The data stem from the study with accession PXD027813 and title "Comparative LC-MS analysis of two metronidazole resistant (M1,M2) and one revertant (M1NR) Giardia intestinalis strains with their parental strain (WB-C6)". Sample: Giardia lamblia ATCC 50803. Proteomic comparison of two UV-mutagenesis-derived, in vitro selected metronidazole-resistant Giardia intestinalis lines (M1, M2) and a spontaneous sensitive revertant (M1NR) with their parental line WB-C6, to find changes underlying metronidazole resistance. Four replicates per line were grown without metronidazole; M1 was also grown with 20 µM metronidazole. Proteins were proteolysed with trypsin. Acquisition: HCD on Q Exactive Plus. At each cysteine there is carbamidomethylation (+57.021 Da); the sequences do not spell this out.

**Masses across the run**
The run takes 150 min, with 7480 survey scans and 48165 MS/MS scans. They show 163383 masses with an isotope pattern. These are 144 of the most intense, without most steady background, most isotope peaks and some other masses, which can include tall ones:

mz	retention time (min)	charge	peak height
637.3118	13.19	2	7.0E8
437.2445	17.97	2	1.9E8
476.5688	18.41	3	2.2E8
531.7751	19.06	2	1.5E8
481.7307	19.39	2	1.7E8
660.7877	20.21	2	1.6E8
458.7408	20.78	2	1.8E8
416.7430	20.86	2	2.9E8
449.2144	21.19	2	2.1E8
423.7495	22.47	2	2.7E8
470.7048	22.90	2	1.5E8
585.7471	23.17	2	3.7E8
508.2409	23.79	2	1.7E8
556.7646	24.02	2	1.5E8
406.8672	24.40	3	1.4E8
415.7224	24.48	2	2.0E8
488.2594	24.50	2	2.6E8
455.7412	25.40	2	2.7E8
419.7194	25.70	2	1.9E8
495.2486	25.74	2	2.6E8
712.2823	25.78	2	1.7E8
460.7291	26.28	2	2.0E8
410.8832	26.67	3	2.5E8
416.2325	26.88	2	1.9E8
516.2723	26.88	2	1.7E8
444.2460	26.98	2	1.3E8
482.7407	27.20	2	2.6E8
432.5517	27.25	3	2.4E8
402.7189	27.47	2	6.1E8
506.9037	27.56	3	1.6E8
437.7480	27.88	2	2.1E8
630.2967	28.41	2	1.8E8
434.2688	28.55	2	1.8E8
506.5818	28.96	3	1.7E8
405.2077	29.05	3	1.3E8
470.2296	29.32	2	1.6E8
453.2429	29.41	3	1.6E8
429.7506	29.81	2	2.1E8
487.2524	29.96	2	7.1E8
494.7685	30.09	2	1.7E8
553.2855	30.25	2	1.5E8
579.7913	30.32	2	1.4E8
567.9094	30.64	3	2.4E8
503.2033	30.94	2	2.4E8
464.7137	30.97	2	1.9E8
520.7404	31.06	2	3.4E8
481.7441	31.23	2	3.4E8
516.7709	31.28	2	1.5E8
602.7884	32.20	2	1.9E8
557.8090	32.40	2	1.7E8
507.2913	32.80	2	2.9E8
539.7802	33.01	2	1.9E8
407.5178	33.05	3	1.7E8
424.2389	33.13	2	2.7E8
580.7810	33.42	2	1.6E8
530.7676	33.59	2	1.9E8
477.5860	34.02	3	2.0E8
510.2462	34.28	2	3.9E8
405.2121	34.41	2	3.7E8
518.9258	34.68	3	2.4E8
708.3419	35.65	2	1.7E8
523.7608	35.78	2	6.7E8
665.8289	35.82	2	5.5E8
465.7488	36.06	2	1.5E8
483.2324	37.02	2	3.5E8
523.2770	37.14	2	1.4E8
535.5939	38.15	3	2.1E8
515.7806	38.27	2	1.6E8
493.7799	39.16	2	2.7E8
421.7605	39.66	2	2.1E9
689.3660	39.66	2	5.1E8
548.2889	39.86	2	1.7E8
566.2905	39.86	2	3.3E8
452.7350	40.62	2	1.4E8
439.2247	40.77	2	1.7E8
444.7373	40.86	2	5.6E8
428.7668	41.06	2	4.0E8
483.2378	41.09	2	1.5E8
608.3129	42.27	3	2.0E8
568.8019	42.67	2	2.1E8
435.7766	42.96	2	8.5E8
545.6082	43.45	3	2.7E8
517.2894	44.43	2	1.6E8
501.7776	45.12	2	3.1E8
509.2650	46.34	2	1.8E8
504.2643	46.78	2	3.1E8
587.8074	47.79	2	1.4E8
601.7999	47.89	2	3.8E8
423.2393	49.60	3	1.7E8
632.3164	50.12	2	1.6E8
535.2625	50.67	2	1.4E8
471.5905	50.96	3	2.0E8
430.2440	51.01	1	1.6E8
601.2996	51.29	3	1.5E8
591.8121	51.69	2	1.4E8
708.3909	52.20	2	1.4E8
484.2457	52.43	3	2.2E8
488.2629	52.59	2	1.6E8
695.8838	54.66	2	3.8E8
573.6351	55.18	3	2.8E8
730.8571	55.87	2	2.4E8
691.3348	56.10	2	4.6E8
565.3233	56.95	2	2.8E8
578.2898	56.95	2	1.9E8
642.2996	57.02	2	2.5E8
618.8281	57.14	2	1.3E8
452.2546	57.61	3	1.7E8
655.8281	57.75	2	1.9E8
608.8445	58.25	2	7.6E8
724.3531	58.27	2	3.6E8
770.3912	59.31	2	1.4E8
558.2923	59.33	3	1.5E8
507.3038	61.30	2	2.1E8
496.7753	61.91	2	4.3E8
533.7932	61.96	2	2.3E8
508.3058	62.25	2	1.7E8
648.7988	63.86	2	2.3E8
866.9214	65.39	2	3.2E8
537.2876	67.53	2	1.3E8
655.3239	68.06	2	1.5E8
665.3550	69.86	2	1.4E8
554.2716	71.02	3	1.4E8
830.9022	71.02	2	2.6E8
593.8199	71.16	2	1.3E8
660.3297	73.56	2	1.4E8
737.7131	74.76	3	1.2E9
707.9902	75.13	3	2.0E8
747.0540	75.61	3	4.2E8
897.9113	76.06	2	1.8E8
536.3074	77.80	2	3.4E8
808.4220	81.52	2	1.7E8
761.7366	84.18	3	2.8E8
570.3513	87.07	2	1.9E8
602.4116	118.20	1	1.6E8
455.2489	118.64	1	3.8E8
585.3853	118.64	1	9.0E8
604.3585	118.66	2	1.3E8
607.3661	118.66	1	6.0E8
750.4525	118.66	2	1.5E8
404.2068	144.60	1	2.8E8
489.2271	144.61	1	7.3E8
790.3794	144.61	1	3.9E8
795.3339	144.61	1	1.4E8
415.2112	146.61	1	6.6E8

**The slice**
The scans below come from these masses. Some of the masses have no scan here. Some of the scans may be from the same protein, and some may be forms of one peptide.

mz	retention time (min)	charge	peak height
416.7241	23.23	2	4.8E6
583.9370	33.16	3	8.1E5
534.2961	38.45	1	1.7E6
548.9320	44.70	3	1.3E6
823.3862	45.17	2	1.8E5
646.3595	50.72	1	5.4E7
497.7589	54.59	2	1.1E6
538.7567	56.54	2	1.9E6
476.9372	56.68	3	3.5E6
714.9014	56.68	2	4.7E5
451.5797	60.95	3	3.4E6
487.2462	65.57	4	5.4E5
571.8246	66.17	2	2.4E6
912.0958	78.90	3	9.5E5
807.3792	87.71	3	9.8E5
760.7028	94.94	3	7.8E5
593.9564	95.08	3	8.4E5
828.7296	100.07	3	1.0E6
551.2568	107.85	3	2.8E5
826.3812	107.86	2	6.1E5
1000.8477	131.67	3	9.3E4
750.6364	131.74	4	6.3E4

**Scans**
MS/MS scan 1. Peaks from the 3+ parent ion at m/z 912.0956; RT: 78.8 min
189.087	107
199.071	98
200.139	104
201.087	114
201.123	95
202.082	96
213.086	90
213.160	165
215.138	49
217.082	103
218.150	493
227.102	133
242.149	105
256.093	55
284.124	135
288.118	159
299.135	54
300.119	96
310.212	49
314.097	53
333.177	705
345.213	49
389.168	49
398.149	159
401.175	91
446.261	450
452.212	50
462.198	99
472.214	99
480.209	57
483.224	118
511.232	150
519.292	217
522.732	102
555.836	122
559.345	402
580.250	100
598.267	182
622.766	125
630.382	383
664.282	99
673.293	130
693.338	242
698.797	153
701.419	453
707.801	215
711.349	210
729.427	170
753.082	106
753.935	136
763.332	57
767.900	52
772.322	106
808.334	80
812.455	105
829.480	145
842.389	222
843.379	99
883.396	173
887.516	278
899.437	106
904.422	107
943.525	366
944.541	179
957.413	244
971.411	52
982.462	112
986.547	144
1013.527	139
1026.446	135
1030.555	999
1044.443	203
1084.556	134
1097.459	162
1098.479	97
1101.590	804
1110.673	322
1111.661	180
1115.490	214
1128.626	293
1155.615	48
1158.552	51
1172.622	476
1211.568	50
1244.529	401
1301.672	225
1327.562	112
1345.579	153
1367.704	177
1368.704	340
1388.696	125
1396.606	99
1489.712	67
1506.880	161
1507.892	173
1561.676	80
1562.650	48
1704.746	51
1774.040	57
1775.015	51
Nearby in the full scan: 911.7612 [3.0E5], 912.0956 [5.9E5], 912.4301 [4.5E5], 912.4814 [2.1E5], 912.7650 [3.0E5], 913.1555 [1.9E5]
Explained peaks:
218.150  y2 +AK
333.177  y3 +D
446.261  y4 +L
559.345  y5 +L
630.382  y6 +A
701.419  y7 +A
829.480  y8 +Q
943.525  y9 +N
1030.555  y10 +S
1101.590  y11 +A
1172.622  y12 +A
1301.672  y13 +E
1388.696  y14 +S
398.149  b3 +MEH
511.232  b4 +L
598.267  b5 +S
711.349  b6 +I
842.389  b7 +M
957.413  b8 +D
1044.443  b9 +S
522.732  b9^2
1115.490  b10 +A
1244.529  b11 +E
622.766  b11^2
1345.579  b12 +T
673.293  b12^2
200.139  y2-18
201.123  y2-17
812.455  y8-17
1013.527  y10-17
1084.556  y11-17
580.250  b5-18
693.338  b6-18
1026.446  b9-18
1327.562  b12-18
664.282  b12-18^2
707.801  b13-18^2
772.322  b14-18^2
189.087  int. TS
199.071  int. SE-18
201.087  int. AE
202.082  int. SN
217.082  int. SE
288.118  int. SAE
389.168  int. SAET
401.175  int. ASNQ
Sequence: MEHLSIMDSAETSEAASNQAALLDAK picked at isotope +1
Probability correct: 0.99
Competing matches: none
Source protein: Uncharacterized protein (GL50803_0014963, A8B519)

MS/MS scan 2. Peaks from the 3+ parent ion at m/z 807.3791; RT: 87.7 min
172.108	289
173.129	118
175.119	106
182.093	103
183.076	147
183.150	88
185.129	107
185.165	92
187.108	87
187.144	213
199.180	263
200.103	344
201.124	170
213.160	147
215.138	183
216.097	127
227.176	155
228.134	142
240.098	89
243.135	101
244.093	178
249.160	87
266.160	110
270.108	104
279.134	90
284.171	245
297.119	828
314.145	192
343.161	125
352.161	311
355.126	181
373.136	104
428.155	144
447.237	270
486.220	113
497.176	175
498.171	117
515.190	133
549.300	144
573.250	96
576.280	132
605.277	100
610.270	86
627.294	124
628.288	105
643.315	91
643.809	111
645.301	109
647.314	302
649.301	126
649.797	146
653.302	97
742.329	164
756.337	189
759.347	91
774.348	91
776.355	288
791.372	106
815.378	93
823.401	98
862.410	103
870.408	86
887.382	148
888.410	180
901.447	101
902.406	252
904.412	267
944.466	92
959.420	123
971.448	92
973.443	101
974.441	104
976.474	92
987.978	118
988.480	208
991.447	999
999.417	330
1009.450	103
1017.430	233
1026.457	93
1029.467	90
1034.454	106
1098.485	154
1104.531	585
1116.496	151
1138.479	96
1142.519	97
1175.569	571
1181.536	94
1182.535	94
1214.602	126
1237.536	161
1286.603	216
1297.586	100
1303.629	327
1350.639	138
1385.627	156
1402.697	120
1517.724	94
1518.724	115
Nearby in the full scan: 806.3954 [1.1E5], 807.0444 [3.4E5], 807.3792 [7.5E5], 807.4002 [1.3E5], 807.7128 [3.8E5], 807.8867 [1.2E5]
Explained peaks:
284.171  y2 +HK
447.237  y3 +Y
576.280  y4 +E
647.314  y5 +A
776.355  y6 +E
904.412  y7 +Q
991.447  y8 +S
1104.531  y9 +L
1175.569  y10 +A
1303.629  y11 +Q
1402.697  y12 +V
1517.724  y13 +D
823.401  y14^2 +Q
944.466  y16^2 +LE
987.978  y17^2 +S
200.103  b2 +QA
314.145  b3 +N
645.301  b6 +MSL
774.348  b7 +E
902.406  b8 +Q
1017.430  b9 +D
1116.496  b10 +V
266.160  y2-18
887.382  y7-17
973.443  y8-18
1286.603  y11-17
643.315  y11-18^2
643.809  y11-17^2
182.093  b2-18
183.076  b2-17
297.119  b3-17
428.155  b4-17
515.190  b5-17
627.294  b6-18
756.337  b7-18
999.417  b9-18
1098.485  b10-18
1297.586  b12-18
172.108  a2
173.129  int. SL-28
185.129  int. AL
201.124  int. SL
215.138  int. LE-28
216.097  int. SQ
228.134  int. VQ
243.135  int. LE
244.093  int. QD
343.161  int. QDV
355.126  int. EQD-18
373.136  int. EQD
486.220  int. LEQD
974.441  y8-18 M+1
988.480  y17^2 M+1
1518.724  y13 M+1
Sequence: QANMSLEQDVQALSQEAEYHK picked at isotope +1
Probability correct: 0.99
Competing matches: none
Source protein: Uncharacterized protein (GL50803_0014963, A8B519)

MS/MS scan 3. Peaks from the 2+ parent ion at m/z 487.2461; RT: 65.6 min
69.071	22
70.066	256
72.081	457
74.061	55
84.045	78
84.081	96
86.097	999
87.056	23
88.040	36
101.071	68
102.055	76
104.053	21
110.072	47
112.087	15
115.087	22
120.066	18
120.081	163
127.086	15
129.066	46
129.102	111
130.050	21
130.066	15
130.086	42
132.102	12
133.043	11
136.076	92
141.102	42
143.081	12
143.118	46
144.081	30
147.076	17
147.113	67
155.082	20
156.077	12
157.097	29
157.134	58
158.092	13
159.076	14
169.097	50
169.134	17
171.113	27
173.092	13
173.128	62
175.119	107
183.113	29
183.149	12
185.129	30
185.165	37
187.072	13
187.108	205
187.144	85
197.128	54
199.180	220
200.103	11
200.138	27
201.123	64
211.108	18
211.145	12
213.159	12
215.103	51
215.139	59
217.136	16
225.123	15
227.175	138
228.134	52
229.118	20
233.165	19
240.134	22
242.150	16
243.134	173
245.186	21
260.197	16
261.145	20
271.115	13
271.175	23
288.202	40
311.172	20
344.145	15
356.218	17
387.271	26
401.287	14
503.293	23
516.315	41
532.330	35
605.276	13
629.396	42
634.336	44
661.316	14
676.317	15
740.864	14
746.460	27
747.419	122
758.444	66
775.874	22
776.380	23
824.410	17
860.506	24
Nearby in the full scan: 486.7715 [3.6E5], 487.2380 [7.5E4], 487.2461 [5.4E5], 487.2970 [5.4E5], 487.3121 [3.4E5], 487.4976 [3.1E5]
Explained peaks: no assignments
Sequence: no reliable match
Several fragments fit a peptide of similar m/z: DVELEVLR (2+, m/z 486.77): y1 175.119, b2 215.103, y2 288.202, b3 344.145, y3 387.271, y4 516.315, y5 629.396, y6 758.444

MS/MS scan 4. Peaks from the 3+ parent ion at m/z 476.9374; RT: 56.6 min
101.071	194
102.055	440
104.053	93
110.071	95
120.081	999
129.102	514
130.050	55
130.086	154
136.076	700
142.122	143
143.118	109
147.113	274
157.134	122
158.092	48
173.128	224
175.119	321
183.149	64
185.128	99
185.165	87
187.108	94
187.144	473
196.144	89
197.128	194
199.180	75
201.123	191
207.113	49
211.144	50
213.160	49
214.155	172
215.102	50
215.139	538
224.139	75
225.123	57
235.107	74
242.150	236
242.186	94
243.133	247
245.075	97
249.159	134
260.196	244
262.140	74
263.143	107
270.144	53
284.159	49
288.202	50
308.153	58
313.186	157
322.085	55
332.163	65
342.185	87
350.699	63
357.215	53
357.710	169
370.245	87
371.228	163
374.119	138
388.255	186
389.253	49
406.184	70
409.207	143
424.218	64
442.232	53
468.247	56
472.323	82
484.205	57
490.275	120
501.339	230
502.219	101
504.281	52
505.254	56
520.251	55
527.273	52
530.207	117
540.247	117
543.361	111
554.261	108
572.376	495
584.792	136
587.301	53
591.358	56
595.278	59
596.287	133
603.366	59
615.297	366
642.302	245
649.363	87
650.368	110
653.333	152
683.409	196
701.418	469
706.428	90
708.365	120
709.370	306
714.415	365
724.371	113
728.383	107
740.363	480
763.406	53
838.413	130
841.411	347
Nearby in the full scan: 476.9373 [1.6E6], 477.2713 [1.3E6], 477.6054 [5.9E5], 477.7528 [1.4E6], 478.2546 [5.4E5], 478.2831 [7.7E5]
Explained peaks:
147.113  y1 +K
260.196  y2 +L
388.255  y3 +Q
501.339  y4 +L
572.376  y5 +A
701.418  y6 +E
242.186  b2 +IK
357.215  b3 +D
615.297  b5 +EE
308.153  b5^2
728.383  b6 +I
129.102  y1-18
130.086  y1-17
370.245  y3-18
371.228  y3-17
683.409  y6-18
468.247  b4-18
587.301  a5
313.186  int. ALQ
374.119  int. DEE
442.232  int. EALQ
101.071  immonium Q
102.055  immonium E
Sequence: IKDEEIEALQLK
Probability correct: 0.99
Competing matches: none
Source protein: Uncharacterized protein (GL50803_0014963, A8B519)

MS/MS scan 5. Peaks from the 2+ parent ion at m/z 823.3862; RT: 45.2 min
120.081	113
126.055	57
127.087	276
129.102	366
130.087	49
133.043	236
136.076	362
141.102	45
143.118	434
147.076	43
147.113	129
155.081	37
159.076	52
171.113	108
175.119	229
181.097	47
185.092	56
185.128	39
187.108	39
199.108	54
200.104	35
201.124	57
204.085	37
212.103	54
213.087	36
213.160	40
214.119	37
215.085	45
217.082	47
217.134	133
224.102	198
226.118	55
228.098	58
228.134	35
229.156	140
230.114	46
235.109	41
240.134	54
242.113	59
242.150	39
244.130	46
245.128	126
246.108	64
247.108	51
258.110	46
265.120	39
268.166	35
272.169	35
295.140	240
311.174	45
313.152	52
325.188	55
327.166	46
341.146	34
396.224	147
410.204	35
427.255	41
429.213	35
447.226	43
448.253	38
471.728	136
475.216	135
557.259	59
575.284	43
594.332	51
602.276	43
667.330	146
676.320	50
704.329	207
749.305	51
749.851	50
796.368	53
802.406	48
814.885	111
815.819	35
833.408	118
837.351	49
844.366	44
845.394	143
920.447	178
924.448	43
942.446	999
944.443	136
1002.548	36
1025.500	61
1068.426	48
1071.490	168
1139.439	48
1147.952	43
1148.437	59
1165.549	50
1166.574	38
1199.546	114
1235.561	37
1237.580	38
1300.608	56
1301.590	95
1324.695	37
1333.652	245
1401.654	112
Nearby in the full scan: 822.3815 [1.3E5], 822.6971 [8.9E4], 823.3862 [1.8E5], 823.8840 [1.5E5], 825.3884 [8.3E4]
Explained peaks:
175.119  y1 +R
845.394  y7
942.446  y8 +P
471.728  y8^2
1071.490  y9 +E
1199.546  y10 +Q
1300.608  y11 +T
1401.654  y12 +T
749.851  y13^2 +P
245.128  b2 +FP
447.226  b4 +TT
575.284  b5 +Q
704.329  b6 +E
602.276  y5-17
429.213  b4-18
217.134  a2
341.146  int. PEN
557.259  int. PTTQE
120.081  immonium F
Sequence: FPTTQEPPENQAMR
Probability correct: 0.99
Competing matches: none
Source protein: Uncharacterized protein (GL50803_0014963, A8B519)

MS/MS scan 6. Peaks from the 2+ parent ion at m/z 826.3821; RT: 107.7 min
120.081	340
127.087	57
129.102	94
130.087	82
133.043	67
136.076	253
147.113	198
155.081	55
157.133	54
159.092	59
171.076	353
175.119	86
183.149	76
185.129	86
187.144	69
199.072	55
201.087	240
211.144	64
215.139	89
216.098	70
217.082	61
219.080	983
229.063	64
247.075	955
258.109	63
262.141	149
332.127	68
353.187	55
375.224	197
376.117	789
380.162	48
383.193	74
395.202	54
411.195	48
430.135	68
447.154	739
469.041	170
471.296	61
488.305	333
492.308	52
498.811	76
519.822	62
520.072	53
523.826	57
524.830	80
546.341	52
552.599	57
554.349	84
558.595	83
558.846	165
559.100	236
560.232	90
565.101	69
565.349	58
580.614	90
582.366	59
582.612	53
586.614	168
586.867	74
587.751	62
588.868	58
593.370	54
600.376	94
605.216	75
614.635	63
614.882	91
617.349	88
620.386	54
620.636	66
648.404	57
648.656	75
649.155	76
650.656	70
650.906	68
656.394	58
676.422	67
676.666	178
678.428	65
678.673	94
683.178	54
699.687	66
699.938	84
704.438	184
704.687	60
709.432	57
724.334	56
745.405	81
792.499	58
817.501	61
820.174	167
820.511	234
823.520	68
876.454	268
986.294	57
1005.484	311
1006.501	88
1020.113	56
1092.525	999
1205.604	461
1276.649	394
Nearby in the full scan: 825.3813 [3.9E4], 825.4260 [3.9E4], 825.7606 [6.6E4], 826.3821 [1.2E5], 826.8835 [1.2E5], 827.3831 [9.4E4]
Explained peaks:
147.113  y1 +K
262.141  y2 +D
375.224  y3 +L
488.305  y4 +L
617.349  y5 +E
745.405  y6 +Q
876.454  y7 +M
1005.484  y8 +E
1092.525  y9 +S
1205.604  y10 +L
1276.649  y11 +A
247.075  b2 +DM
376.117  b3 +E
447.154  b4 +A
560.232  b5 +L
129.102  y1-18
130.087  y1-17
229.063  b2-18
219.080  a2
157.133  int. AL-28
185.129  int. AL
199.072  int. SE-18
201.087  int. EA
217.082  int. SE
258.109  int. QE
332.127  int. MEA
Sequence: DMEALSEMQELLDK
Probability correct: 0.99
Competing matches: none
Source protein: Uncharacterized protein (GL50803_0014963, A8B519)

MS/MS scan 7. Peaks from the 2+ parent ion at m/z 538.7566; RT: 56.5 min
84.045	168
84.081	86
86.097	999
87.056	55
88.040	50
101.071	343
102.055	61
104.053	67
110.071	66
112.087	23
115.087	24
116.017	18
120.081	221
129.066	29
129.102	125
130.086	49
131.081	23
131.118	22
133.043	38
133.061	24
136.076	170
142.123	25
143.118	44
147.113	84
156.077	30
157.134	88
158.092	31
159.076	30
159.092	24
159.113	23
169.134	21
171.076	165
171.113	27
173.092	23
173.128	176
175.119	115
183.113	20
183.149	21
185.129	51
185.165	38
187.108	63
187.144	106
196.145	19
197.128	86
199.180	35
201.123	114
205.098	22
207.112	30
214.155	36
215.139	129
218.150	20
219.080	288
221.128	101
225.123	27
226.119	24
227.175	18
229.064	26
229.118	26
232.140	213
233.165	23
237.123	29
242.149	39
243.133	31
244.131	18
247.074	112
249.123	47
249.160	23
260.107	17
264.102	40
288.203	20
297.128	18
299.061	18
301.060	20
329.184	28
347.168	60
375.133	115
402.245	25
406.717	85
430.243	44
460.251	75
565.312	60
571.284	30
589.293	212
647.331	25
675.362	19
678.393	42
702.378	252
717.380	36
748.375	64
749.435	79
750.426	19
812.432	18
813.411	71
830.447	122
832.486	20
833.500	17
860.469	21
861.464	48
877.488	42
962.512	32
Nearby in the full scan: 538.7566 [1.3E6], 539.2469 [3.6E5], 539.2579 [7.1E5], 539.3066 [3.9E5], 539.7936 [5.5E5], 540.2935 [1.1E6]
Explained peaks:
175.119  y1 +R
232.140  y2 +G
347.168  y3 +D
460.251  y4 +L
589.293  y5 +E
702.378  y6 +I
247.074  b2 +DM
375.133  b3 +Q
158.092  y1-17
571.284  y5-18
812.432  y7-18
813.411  y7-17
406.717  y7-18^2
229.064  b2-18
88.040  a1
219.080  a2
201.123  int. LD-28
214.155  int. QI-28
215.139  int. IE-28
225.123  int. IE-18
229.118  int. LD
242.149  int. QI
243.133  int. IE
260.107  int. MQ
84.045  immonium E-18
86.097  immonium L/I
101.071  immonium Q
102.055  immonium E
104.053  immonium M
112.087  immonium R-17
Sequence: DMQIELDGR
Probability correct: 0.99
Competing matches: none
Source protein: Uncharacterized protein (GL50803_0014963, A8B519)

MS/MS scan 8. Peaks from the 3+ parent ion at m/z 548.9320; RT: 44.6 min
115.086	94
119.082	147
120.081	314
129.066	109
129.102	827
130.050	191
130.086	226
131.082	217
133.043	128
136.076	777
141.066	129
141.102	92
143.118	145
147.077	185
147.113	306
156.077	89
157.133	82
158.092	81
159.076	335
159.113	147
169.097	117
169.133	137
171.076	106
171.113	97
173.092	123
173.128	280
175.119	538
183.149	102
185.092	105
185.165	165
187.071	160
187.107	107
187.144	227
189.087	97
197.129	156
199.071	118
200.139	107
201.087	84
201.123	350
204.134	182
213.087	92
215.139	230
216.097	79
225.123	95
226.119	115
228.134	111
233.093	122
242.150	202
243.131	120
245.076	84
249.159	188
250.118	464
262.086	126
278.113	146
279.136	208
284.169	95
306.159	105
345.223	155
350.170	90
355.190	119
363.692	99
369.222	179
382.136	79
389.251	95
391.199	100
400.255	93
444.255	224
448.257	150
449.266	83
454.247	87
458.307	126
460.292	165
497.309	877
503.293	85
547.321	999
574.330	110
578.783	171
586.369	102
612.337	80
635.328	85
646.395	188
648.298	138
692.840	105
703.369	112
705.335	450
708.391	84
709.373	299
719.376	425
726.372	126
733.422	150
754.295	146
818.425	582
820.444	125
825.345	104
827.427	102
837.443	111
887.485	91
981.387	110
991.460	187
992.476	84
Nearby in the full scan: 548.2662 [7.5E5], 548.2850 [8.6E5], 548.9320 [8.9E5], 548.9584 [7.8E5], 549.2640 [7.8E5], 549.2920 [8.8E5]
Explained peaks:
175.119  y1 +R
389.251  y3 +TI
460.292  y4 +A
547.321  y5 +S
646.395  y6 +V
733.422  y7 +S
820.444  y8 +S
245.076  b2 +ED
382.136  b3 +H
754.295  b7
825.345  b8 +A
158.092  y1-17
981.387  b10-18
Sequence: EDHLGSDASSVSATIR
Probability correct: 0.99
Competing matches: none
Source protein: Uncharacterized protein (GL50803_0014963, A8B519)

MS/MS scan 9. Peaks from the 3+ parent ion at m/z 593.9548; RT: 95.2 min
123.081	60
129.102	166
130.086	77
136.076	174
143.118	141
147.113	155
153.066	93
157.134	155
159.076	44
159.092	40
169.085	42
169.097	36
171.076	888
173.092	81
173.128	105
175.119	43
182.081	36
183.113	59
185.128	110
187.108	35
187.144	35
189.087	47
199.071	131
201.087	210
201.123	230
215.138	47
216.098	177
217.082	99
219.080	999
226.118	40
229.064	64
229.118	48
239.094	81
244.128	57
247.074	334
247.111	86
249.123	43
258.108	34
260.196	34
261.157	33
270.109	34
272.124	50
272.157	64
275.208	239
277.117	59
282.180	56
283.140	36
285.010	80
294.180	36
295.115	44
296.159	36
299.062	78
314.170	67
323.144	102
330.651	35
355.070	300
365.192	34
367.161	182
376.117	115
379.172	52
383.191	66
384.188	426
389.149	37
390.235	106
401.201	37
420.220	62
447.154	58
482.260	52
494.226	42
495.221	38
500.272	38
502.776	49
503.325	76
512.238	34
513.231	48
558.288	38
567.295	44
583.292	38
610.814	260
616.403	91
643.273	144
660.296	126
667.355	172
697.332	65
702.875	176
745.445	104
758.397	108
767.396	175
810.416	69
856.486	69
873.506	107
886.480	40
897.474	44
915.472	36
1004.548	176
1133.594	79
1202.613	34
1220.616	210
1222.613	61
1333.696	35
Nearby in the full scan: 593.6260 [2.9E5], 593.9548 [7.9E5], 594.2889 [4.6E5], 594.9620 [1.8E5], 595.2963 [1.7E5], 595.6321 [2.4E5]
Against scan 6, the neutral mass is about 128.09 Da heavier. Recurring here: that scan's b2, b3, b4 and y1. Moved by the same mass: that scan's y2 to 390.235 (y3 here), y4 to 616.403 (y5 here), y5 to 745.445 (y6 here), y6 to 873.506 (y7 here), y7 to 1004.548 (y8 here).
Explained peaks:
147.113  y1 +K
275.208  y2 +K
390.235  y3 +D
616.403  y5 +LL
745.445  y6 +E
873.506  y7 +Q
1004.548  y8 +M
502.776  y8^2
1133.594  y9 +E
567.295  y9^2
1220.616  y10 +S
610.814  y10^2
1333.696  y11 +L
667.355  y11^2
702.875  y12^2 +A
767.396  y13^2 +E
247.074  b2 +DM
376.117  b3 +E
447.154  b4 +A
129.102  y1-18
130.086  y1-17
187.108  y3-17^2
558.288  y9-18^2
1202.613  y10-18
758.397  y13-18^2
229.064  b2-18
219.080  a2
296.159  int. EAL-18
314.170  int. EAL
389.149  int. EMQ
401.201  int. EALS
Sequence: DMEALSEMQELLDKK
Probability correct: 0.99
Competing matches: none
Source protein: Uncharacterized protein (GL50803_0014963, A8B519)

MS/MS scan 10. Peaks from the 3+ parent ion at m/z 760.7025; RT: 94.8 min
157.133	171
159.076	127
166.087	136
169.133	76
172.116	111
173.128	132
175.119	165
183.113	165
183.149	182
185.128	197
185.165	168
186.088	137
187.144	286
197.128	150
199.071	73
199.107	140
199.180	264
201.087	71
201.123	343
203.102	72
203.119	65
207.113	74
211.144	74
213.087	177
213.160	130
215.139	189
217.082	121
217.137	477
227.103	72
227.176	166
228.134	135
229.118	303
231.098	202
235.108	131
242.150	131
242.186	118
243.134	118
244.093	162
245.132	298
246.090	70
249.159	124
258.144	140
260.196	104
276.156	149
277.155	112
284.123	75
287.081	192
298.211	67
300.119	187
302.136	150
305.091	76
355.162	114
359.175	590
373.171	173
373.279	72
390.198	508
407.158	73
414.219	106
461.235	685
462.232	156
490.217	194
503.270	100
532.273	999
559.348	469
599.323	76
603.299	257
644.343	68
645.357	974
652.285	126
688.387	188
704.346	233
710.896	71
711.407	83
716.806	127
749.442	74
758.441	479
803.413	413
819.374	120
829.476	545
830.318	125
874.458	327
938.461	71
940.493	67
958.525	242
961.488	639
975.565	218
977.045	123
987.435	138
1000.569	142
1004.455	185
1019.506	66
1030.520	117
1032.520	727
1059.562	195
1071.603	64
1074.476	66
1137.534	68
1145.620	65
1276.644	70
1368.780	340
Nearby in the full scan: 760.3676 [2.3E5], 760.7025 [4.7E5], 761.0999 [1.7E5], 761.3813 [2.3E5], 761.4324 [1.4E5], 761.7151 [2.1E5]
Explained peaks:
276.156  y2 +EK
390.198  y3 +N
461.235  y4 +A
532.273  y5 +A
645.357  y6 +L
758.441  y7 +L
829.476  y8 +A
958.525  y9 +E
1059.562  y10 +T
245.132  b2 +ML
359.175  b3 +N
490.217  b4 +M
603.299  b5 +L
704.346  b6 +T
819.374  b7 +D
1004.455  b9 +NA
258.144  y2-18
373.171  y3-17
987.435  b9-17
217.137  a2
284.123  int. TEA-18
298.211  int. ALL
302.136  int. TEA
Sequence: MLNMLTDNASETEALLAANEK picked at isotope +1
Probability correct: 0.99
Competing matches: none
Source protein: Uncharacterized protein (GL50803_0014963, A8B519)

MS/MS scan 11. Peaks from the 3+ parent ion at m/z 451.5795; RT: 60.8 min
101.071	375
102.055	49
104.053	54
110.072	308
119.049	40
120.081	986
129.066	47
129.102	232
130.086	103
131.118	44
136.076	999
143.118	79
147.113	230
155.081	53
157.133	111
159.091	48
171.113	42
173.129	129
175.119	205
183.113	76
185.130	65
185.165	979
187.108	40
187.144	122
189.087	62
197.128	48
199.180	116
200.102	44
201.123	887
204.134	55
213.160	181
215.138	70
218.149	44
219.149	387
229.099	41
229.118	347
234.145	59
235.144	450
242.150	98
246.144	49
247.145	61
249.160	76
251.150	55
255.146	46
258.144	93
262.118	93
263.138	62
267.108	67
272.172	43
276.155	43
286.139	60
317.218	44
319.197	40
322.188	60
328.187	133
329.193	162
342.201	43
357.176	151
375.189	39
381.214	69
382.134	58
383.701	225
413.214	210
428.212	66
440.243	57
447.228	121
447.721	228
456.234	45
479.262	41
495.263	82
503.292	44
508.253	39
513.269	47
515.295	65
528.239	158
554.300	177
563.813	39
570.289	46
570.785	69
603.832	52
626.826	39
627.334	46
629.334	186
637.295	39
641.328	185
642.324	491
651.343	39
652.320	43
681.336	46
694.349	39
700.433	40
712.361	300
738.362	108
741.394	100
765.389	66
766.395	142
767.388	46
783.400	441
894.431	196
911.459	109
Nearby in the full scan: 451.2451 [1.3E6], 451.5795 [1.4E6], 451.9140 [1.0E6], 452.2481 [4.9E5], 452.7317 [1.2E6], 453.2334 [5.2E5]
Explained peaks:
147.113  y1 +K
276.155  y2 +E
413.214  y3 +H
528.239  y4 +D
641.328  y5 +L
712.361  y6 +A
783.400  y7 +A
911.459  y8 +Q
456.234  y8^2
570.289  y10^2 +DL
626.826  y11^2 +I
213.160  b2 +VI
328.187  b3 +D
129.102  y1-18
130.086  y1-17
258.144  y2-18
694.349  y6-18
765.389  y7-18
894.431  y8-17
447.228  y8-18^2
447.721  y8-17^2
185.165  a2
342.201  int. IDL
357.176  int. DLQ
382.134  int. DHE
428.212  int. DLQA
101.071  immonium Q
102.055  immonium E
110.072  immonium H
570.785  y10^2 M+1
766.395  y7-18 M+1
Sequence: VIDLQAALDHEK picked at isotope +1
Probability correct: 0.99
Competing matches: none
Source protein: Uncharacterized protein (GL50803_0014963, A8B519)

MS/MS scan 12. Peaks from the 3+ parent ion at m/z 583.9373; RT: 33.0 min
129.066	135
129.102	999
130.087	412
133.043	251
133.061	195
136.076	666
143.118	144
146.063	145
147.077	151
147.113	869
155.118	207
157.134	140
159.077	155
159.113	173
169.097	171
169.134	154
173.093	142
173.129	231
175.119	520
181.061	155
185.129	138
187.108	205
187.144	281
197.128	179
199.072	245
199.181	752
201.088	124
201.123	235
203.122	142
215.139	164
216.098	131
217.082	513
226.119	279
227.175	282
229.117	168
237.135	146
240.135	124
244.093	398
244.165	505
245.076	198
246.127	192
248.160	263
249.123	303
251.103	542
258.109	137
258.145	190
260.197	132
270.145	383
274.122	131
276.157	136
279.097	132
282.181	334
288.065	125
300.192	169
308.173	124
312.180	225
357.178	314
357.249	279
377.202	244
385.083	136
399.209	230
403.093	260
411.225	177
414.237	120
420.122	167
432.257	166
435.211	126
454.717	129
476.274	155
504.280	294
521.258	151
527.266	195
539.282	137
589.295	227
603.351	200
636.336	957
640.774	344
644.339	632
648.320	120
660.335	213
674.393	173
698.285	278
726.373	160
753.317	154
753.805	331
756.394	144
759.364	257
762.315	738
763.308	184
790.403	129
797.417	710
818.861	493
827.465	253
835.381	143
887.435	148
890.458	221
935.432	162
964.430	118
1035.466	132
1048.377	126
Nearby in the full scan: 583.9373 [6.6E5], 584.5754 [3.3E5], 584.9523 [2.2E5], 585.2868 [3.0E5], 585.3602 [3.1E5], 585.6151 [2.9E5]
Explained peaks:
147.113  y1 +K
276.157  y2 +E
377.202  y3 +T
476.274  y4 +V
640.774  y10^2
698.285  y11^2 +D
762.315  y12^2 +Q
818.861  y13^2 +L
227.175  b2 +IL
129.102  y1-18
130.087  y1-17
258.145  y2-18
753.317  y12-18^2
753.805  y12-17^2
199.181  a2
357.178  int. LQD
133.043  immonium C(cam)
Sequence: ILQDCRDEEDVTEK
Probability correct: 0.99
Competing matches: none
Source protein: Uncharacterized protein (GL50803_0091476, A8BNR9)

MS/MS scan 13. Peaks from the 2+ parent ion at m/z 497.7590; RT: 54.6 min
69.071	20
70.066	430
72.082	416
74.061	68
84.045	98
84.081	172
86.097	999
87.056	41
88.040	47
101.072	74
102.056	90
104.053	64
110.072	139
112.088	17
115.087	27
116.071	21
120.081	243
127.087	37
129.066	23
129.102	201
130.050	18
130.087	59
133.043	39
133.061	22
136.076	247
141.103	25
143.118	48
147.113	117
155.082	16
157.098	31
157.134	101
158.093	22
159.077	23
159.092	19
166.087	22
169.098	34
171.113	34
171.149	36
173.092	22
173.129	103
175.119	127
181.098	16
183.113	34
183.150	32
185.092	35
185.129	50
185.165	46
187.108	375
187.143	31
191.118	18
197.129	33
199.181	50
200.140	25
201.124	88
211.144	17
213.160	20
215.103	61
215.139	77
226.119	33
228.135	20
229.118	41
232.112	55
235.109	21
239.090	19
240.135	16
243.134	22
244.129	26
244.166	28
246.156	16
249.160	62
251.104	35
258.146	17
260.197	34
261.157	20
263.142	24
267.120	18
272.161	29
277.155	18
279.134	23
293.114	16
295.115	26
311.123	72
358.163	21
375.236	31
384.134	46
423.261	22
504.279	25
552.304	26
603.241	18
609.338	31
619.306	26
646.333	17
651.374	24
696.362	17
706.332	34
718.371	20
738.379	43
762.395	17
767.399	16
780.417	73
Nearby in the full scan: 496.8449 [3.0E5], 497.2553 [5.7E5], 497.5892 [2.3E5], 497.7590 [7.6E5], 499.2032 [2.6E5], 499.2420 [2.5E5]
Explained peaks:
147.113  y1 +K
260.197  y2 +L
423.261  y3 +Y
552.304  y4 +E
651.374  y5 +V
780.417  y6 +E
215.103  b2 +DV
129.102  y1-18
130.087  y1-17
88.040  a1
187.108  a2
358.163  int. EVE
72.082  immonium V
84.045  immonium E-18
84.081  immonium K-17
86.097  immonium L/I
102.056  immonium E
136.076  immonium Y
Sequence: DVEVEYLK
Probability correct: 0.99
Competing matches: none
Source protein: tRNA (N(6)-L-threonylcarbamoyladenosine(37)-C(2))-methylthiotransferase (GL50803_00102963, A8BNK5)

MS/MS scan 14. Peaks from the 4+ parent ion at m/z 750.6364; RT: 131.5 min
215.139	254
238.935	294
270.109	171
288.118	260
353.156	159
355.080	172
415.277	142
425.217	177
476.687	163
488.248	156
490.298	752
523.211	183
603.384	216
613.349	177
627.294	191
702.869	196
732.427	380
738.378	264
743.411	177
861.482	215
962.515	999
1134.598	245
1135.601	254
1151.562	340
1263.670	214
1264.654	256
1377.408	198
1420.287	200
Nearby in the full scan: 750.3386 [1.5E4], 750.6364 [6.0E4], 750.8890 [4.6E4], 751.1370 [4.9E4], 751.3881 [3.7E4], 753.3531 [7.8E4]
Explained peaks:
490.298  y4
603.384  y5 +I
732.427  y6 +E
861.482  y7 +E
962.515  y8 +T
1134.598  y10 +TA
288.118  b3 +DAT
613.349  b6 +LLV
1151.562  b11
270.109  b3-18
702.869  b14-18^2
738.378  b15-18^2
215.139  int. TL
353.156  int. QHS
1135.601  y10 M+1
Sequence: DATLLVQHSADVATAEIETATEEITTLR picked at isotope +1
Probability correct: 0.90
Competing matches: none
Source protein: Uncharacterized protein (GL50803_0014963, A8B519)

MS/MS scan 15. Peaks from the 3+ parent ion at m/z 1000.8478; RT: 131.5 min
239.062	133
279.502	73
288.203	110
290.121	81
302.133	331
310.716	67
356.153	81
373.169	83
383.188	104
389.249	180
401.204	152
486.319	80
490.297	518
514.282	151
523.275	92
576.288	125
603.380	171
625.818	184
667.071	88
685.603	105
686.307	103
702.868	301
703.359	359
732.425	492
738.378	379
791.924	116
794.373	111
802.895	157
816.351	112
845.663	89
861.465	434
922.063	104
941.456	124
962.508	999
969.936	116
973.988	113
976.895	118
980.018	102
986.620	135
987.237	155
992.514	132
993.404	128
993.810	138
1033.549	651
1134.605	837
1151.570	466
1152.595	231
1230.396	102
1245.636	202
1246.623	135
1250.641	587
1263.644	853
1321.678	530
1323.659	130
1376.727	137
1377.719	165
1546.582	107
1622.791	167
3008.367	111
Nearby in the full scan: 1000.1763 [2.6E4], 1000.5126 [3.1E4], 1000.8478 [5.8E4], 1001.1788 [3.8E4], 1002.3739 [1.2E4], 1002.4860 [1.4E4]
Explained peaks:
288.203  y2 +LR
389.249  y3 +T
490.297  y4 +T
603.380  y5 +I
732.425  y6 +E
861.465  y7 +E
962.508  y8 +T
1033.549  y9 +A
1134.605  y10 +T
1263.644  y11 +E
1376.727  y12 +I
401.204  b4
514.282  b5 +L
1151.570  b11
576.288  b11^2
1250.641  b12 +V
625.818  b12^2
1321.678  b13 +A
1622.791  b16 +TAE
1245.636  y11-18
1246.623  y11-17
383.188  b4-18
702.868  b14-18^2
703.359  b14-17^2
738.378  b15-18^2
802.895  b16-18^2
302.133  int. TAE
373.169  int. SADV
1377.719  y12 M+1
Sequence: DATLLVQHSADVATAEIETATEEITTLR picked at isotope +2
Probability correct: 0.99
Competing matches: none
Source protein: Uncharacterized protein (GL50803_0014963, A8B519)

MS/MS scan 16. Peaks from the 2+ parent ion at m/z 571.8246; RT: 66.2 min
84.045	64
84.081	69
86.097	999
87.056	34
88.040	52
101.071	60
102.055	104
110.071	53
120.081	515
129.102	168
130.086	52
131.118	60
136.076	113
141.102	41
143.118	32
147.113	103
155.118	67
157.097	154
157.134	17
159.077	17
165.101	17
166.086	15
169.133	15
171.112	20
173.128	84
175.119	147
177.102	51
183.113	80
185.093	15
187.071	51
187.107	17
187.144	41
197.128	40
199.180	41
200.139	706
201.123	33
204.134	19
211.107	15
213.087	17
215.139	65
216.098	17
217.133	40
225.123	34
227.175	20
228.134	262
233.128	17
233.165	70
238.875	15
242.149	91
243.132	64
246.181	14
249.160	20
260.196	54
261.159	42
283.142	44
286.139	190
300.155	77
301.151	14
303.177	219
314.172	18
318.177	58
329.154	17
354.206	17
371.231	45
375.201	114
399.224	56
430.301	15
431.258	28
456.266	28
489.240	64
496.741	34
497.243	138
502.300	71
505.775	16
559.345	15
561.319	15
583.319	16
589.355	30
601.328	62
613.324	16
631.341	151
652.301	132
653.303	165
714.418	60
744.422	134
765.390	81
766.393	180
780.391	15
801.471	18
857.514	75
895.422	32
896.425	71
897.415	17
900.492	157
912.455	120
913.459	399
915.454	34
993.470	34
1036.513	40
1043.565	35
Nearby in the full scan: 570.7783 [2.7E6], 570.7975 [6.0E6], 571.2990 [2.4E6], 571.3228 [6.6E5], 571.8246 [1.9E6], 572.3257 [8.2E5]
Explained peaks:
147.113  y1 +K
204.134  y2 +G
318.177  y3 +N
431.258  y4 +L
502.300  y5 +A
631.341  y6 +E
744.422  y7 +I
857.514  y8 +L
1043.565  y10 +GE
157.097  b2 +VG
286.139  b3 +E
399.224  b4 +L
130.086  y1-17
187.107  y2-17
301.151  y3-17
613.324  y6-18
129.102  a2
371.231  a4
300.155  int. GEL
314.172  int. IEA
84.045  immonium E-18
84.081  immonium K-17
86.097  immonium L/I
87.056  immonium N
102.055  immonium E
Sequence: VGELIEALNGK
Probability correct: 0.99
Competing matches: none
Source protein: Uncharacterized protein (GL50803_0014963, A8B519)

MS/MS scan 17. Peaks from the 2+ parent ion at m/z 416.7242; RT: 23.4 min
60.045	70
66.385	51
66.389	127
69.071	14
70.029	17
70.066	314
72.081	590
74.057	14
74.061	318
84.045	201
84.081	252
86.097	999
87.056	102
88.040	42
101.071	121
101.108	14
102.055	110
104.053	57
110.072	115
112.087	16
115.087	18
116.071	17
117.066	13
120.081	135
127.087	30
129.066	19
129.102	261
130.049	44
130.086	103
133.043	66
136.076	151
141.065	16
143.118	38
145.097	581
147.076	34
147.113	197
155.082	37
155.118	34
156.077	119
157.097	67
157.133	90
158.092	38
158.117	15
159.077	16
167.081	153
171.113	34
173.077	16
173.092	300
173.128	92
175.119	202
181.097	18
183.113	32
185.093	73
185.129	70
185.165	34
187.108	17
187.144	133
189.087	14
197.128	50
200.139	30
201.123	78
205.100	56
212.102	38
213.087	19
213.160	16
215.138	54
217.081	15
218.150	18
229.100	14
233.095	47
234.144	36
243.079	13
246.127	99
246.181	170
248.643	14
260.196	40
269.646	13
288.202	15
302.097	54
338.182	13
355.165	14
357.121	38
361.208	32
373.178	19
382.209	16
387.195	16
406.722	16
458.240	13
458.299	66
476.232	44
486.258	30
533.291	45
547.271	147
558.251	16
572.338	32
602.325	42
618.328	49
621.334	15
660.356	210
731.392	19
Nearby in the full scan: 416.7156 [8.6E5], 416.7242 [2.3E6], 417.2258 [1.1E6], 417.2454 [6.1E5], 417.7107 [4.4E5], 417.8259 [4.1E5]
Explained peaks:
147.113  y1 +K
246.181  y2 +V
660.356  y6
731.392  y7 +A
173.092  b2 +TA
129.102  y1-18
130.086  y1-17
155.082  b2-18
355.165  b4-18
74.061  a1
145.097  a2
72.081  immonium V
84.045  immonium E-18
84.081  immonium K-17
88.040  immonium D
101.108  immonium K
102.055  immonium E
Sequence: TAEADVVK
Probability correct: 0.95
Competing matches: none
Source protein: Chromosome segregation protein SMC (GL50803_00102110, A8B522)

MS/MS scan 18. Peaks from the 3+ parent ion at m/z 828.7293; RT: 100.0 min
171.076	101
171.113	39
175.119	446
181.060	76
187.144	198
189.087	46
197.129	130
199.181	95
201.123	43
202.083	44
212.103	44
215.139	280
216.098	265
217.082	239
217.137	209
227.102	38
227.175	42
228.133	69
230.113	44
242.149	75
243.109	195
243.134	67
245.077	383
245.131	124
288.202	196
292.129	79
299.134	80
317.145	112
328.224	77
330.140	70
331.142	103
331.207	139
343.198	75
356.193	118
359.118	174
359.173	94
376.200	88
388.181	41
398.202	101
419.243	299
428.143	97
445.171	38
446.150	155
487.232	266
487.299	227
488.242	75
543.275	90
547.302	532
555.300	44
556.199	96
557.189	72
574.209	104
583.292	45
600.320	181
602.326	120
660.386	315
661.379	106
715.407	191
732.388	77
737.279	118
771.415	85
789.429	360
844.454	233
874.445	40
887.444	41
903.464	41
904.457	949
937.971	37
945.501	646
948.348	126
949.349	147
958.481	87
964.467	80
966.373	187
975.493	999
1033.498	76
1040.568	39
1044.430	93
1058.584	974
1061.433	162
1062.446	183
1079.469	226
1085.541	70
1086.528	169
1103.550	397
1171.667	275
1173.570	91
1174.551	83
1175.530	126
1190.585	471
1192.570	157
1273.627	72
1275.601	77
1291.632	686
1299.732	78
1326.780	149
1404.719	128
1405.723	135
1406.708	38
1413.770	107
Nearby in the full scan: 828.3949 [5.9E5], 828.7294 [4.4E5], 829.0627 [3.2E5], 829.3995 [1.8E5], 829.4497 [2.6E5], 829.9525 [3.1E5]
Explained peaks:
175.119  y1 +R
288.202  y2 +L
419.243  y3 +M
547.302  y4 +Q
660.386  y5 +I
789.429  y6 +E
904.457  y7 +D
975.493  y8 +A
1103.550  y9 +Q
1190.585  y10 +S
1291.632  y11 +T
1404.719  y12 +I
245.077  b2 +DE
359.118  b3 +N
446.150  b4 +S
574.209  b5 +Q
737.279  b6 +Y
966.373  b8 +QT
1079.469  b9 +L
771.415  y6-18
1085.541  y9-18
1086.528  y9-17
543.275  y9-18^2
1273.627  y11-18
428.143  b4-18
556.199  b5-18
557.189  b5-17
949.349  b8-17
1062.446  b9-17
1175.530  b10-17
217.082  a2
171.076  int. TS-18
187.144  int. TL-28
189.087  int. TS
197.129  int. TL-18
199.181  int. LI-28
202.083  int. NS
212.103  int. QT-18
215.139  int. TL
216.098  int. SQ
217.137  int. ML-28
227.175  int. LI
230.113  int. QT
242.149  int. IQ
243.134  int. EI
245.131  int. ML
292.129  int. QY
299.134  int. TSQ-18
317.145  int. TSQ
328.224  int. TLI
330.140  int. NSQ
343.198  int. QTL
388.181  int. TSQA
1405.723  y12 M+1
Sequence: DENSQYQTLITSQADEIQMLR picked at isotope +1
Probability correct: 0.99
Competing matches: none
Source protein: Uncharacterized protein (GL50803_0014963, A8B519)

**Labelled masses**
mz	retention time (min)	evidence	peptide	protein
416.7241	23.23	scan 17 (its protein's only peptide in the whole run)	TAEADVVK	Chromosome segregation protein SMC (A8B522) (rests on one peptide)
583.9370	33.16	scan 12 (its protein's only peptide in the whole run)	ILQDCRDEEDVTEK	Uncharacterized protein (A8BNR9) (rests on one peptide)
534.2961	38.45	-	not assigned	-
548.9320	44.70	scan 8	EDHLGSDASSVSATIR	Uncharacterized protein (A8B519)
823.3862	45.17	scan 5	FPTTQEPPENQAMR	Uncharacterized protein (A8B519)
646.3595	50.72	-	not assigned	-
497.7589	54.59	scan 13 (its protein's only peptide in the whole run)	DVEVEYLK	tRNA (N(6)-L-threonylcarbamoyladenosine(37)-C(2))-methylthiotransferase (A8BNK5) (rests on one peptide)
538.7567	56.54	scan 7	DMQIELDGR	Uncharacterized protein (A8B519)
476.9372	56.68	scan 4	IKDEEIEALQLK	Uncharacterized protein (A8B519)
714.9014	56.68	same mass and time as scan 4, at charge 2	IKDEEIEALQLK	Uncharacterized protein (A8B519)
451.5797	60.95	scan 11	VIDLQAALDHEK picked at isotope +1	Uncharacterized protein (A8B519)
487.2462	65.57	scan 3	not assigned	-
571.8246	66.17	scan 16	VGELIEALNGK	Uncharacterized protein (A8B519)
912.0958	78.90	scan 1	MEHLSIMDSAETSEAASNQAALLDAK picked at isotope +1	Uncharacterized protein (A8B519)
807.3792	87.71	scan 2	QANMSLEQDVQALSQEAEYHK picked at isotope +1	Uncharacterized protein (A8B519)
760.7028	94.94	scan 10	MLNMLTDNASETEALLAANEK picked at isotope +1	Uncharacterized protein (A8B519)
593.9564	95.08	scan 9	DMEALSEMQELLDKK	Uncharacterized protein (A8B519)
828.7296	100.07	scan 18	DENSQYQTLITSQADEIQMLR picked at isotope +1	Uncharacterized protein (A8B519)
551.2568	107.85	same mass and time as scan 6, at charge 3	DMEALSEMQELLDK	Uncharacterized protein (A8B519)
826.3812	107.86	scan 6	DMEALSEMQELLDK	Uncharacterized protein (A8B519)
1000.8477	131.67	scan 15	DATLLVQHSADVATAEIETATEEITTLR picked at isotope +2	Uncharacterized protein (A8B519)
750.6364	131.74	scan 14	DATLLVQHSADVATAEIETATEEITTLR picked at isotope +1	Uncharacterized protein (A8B519)

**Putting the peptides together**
- Scans 1, 2, 4, 5, 6, 7, 8, 9, 10, 11, 14, 15, 16 and 18: 13 peptides of Uncharacterized protein (GL50803_0014963, A8B519). These scans cover residues 25-38, 101-115, 229-249, 299-326, 336-347, 387-398, 442-462, 481-506, 631-651, 677-687, 707-715 and 788-803 of its 865 residues.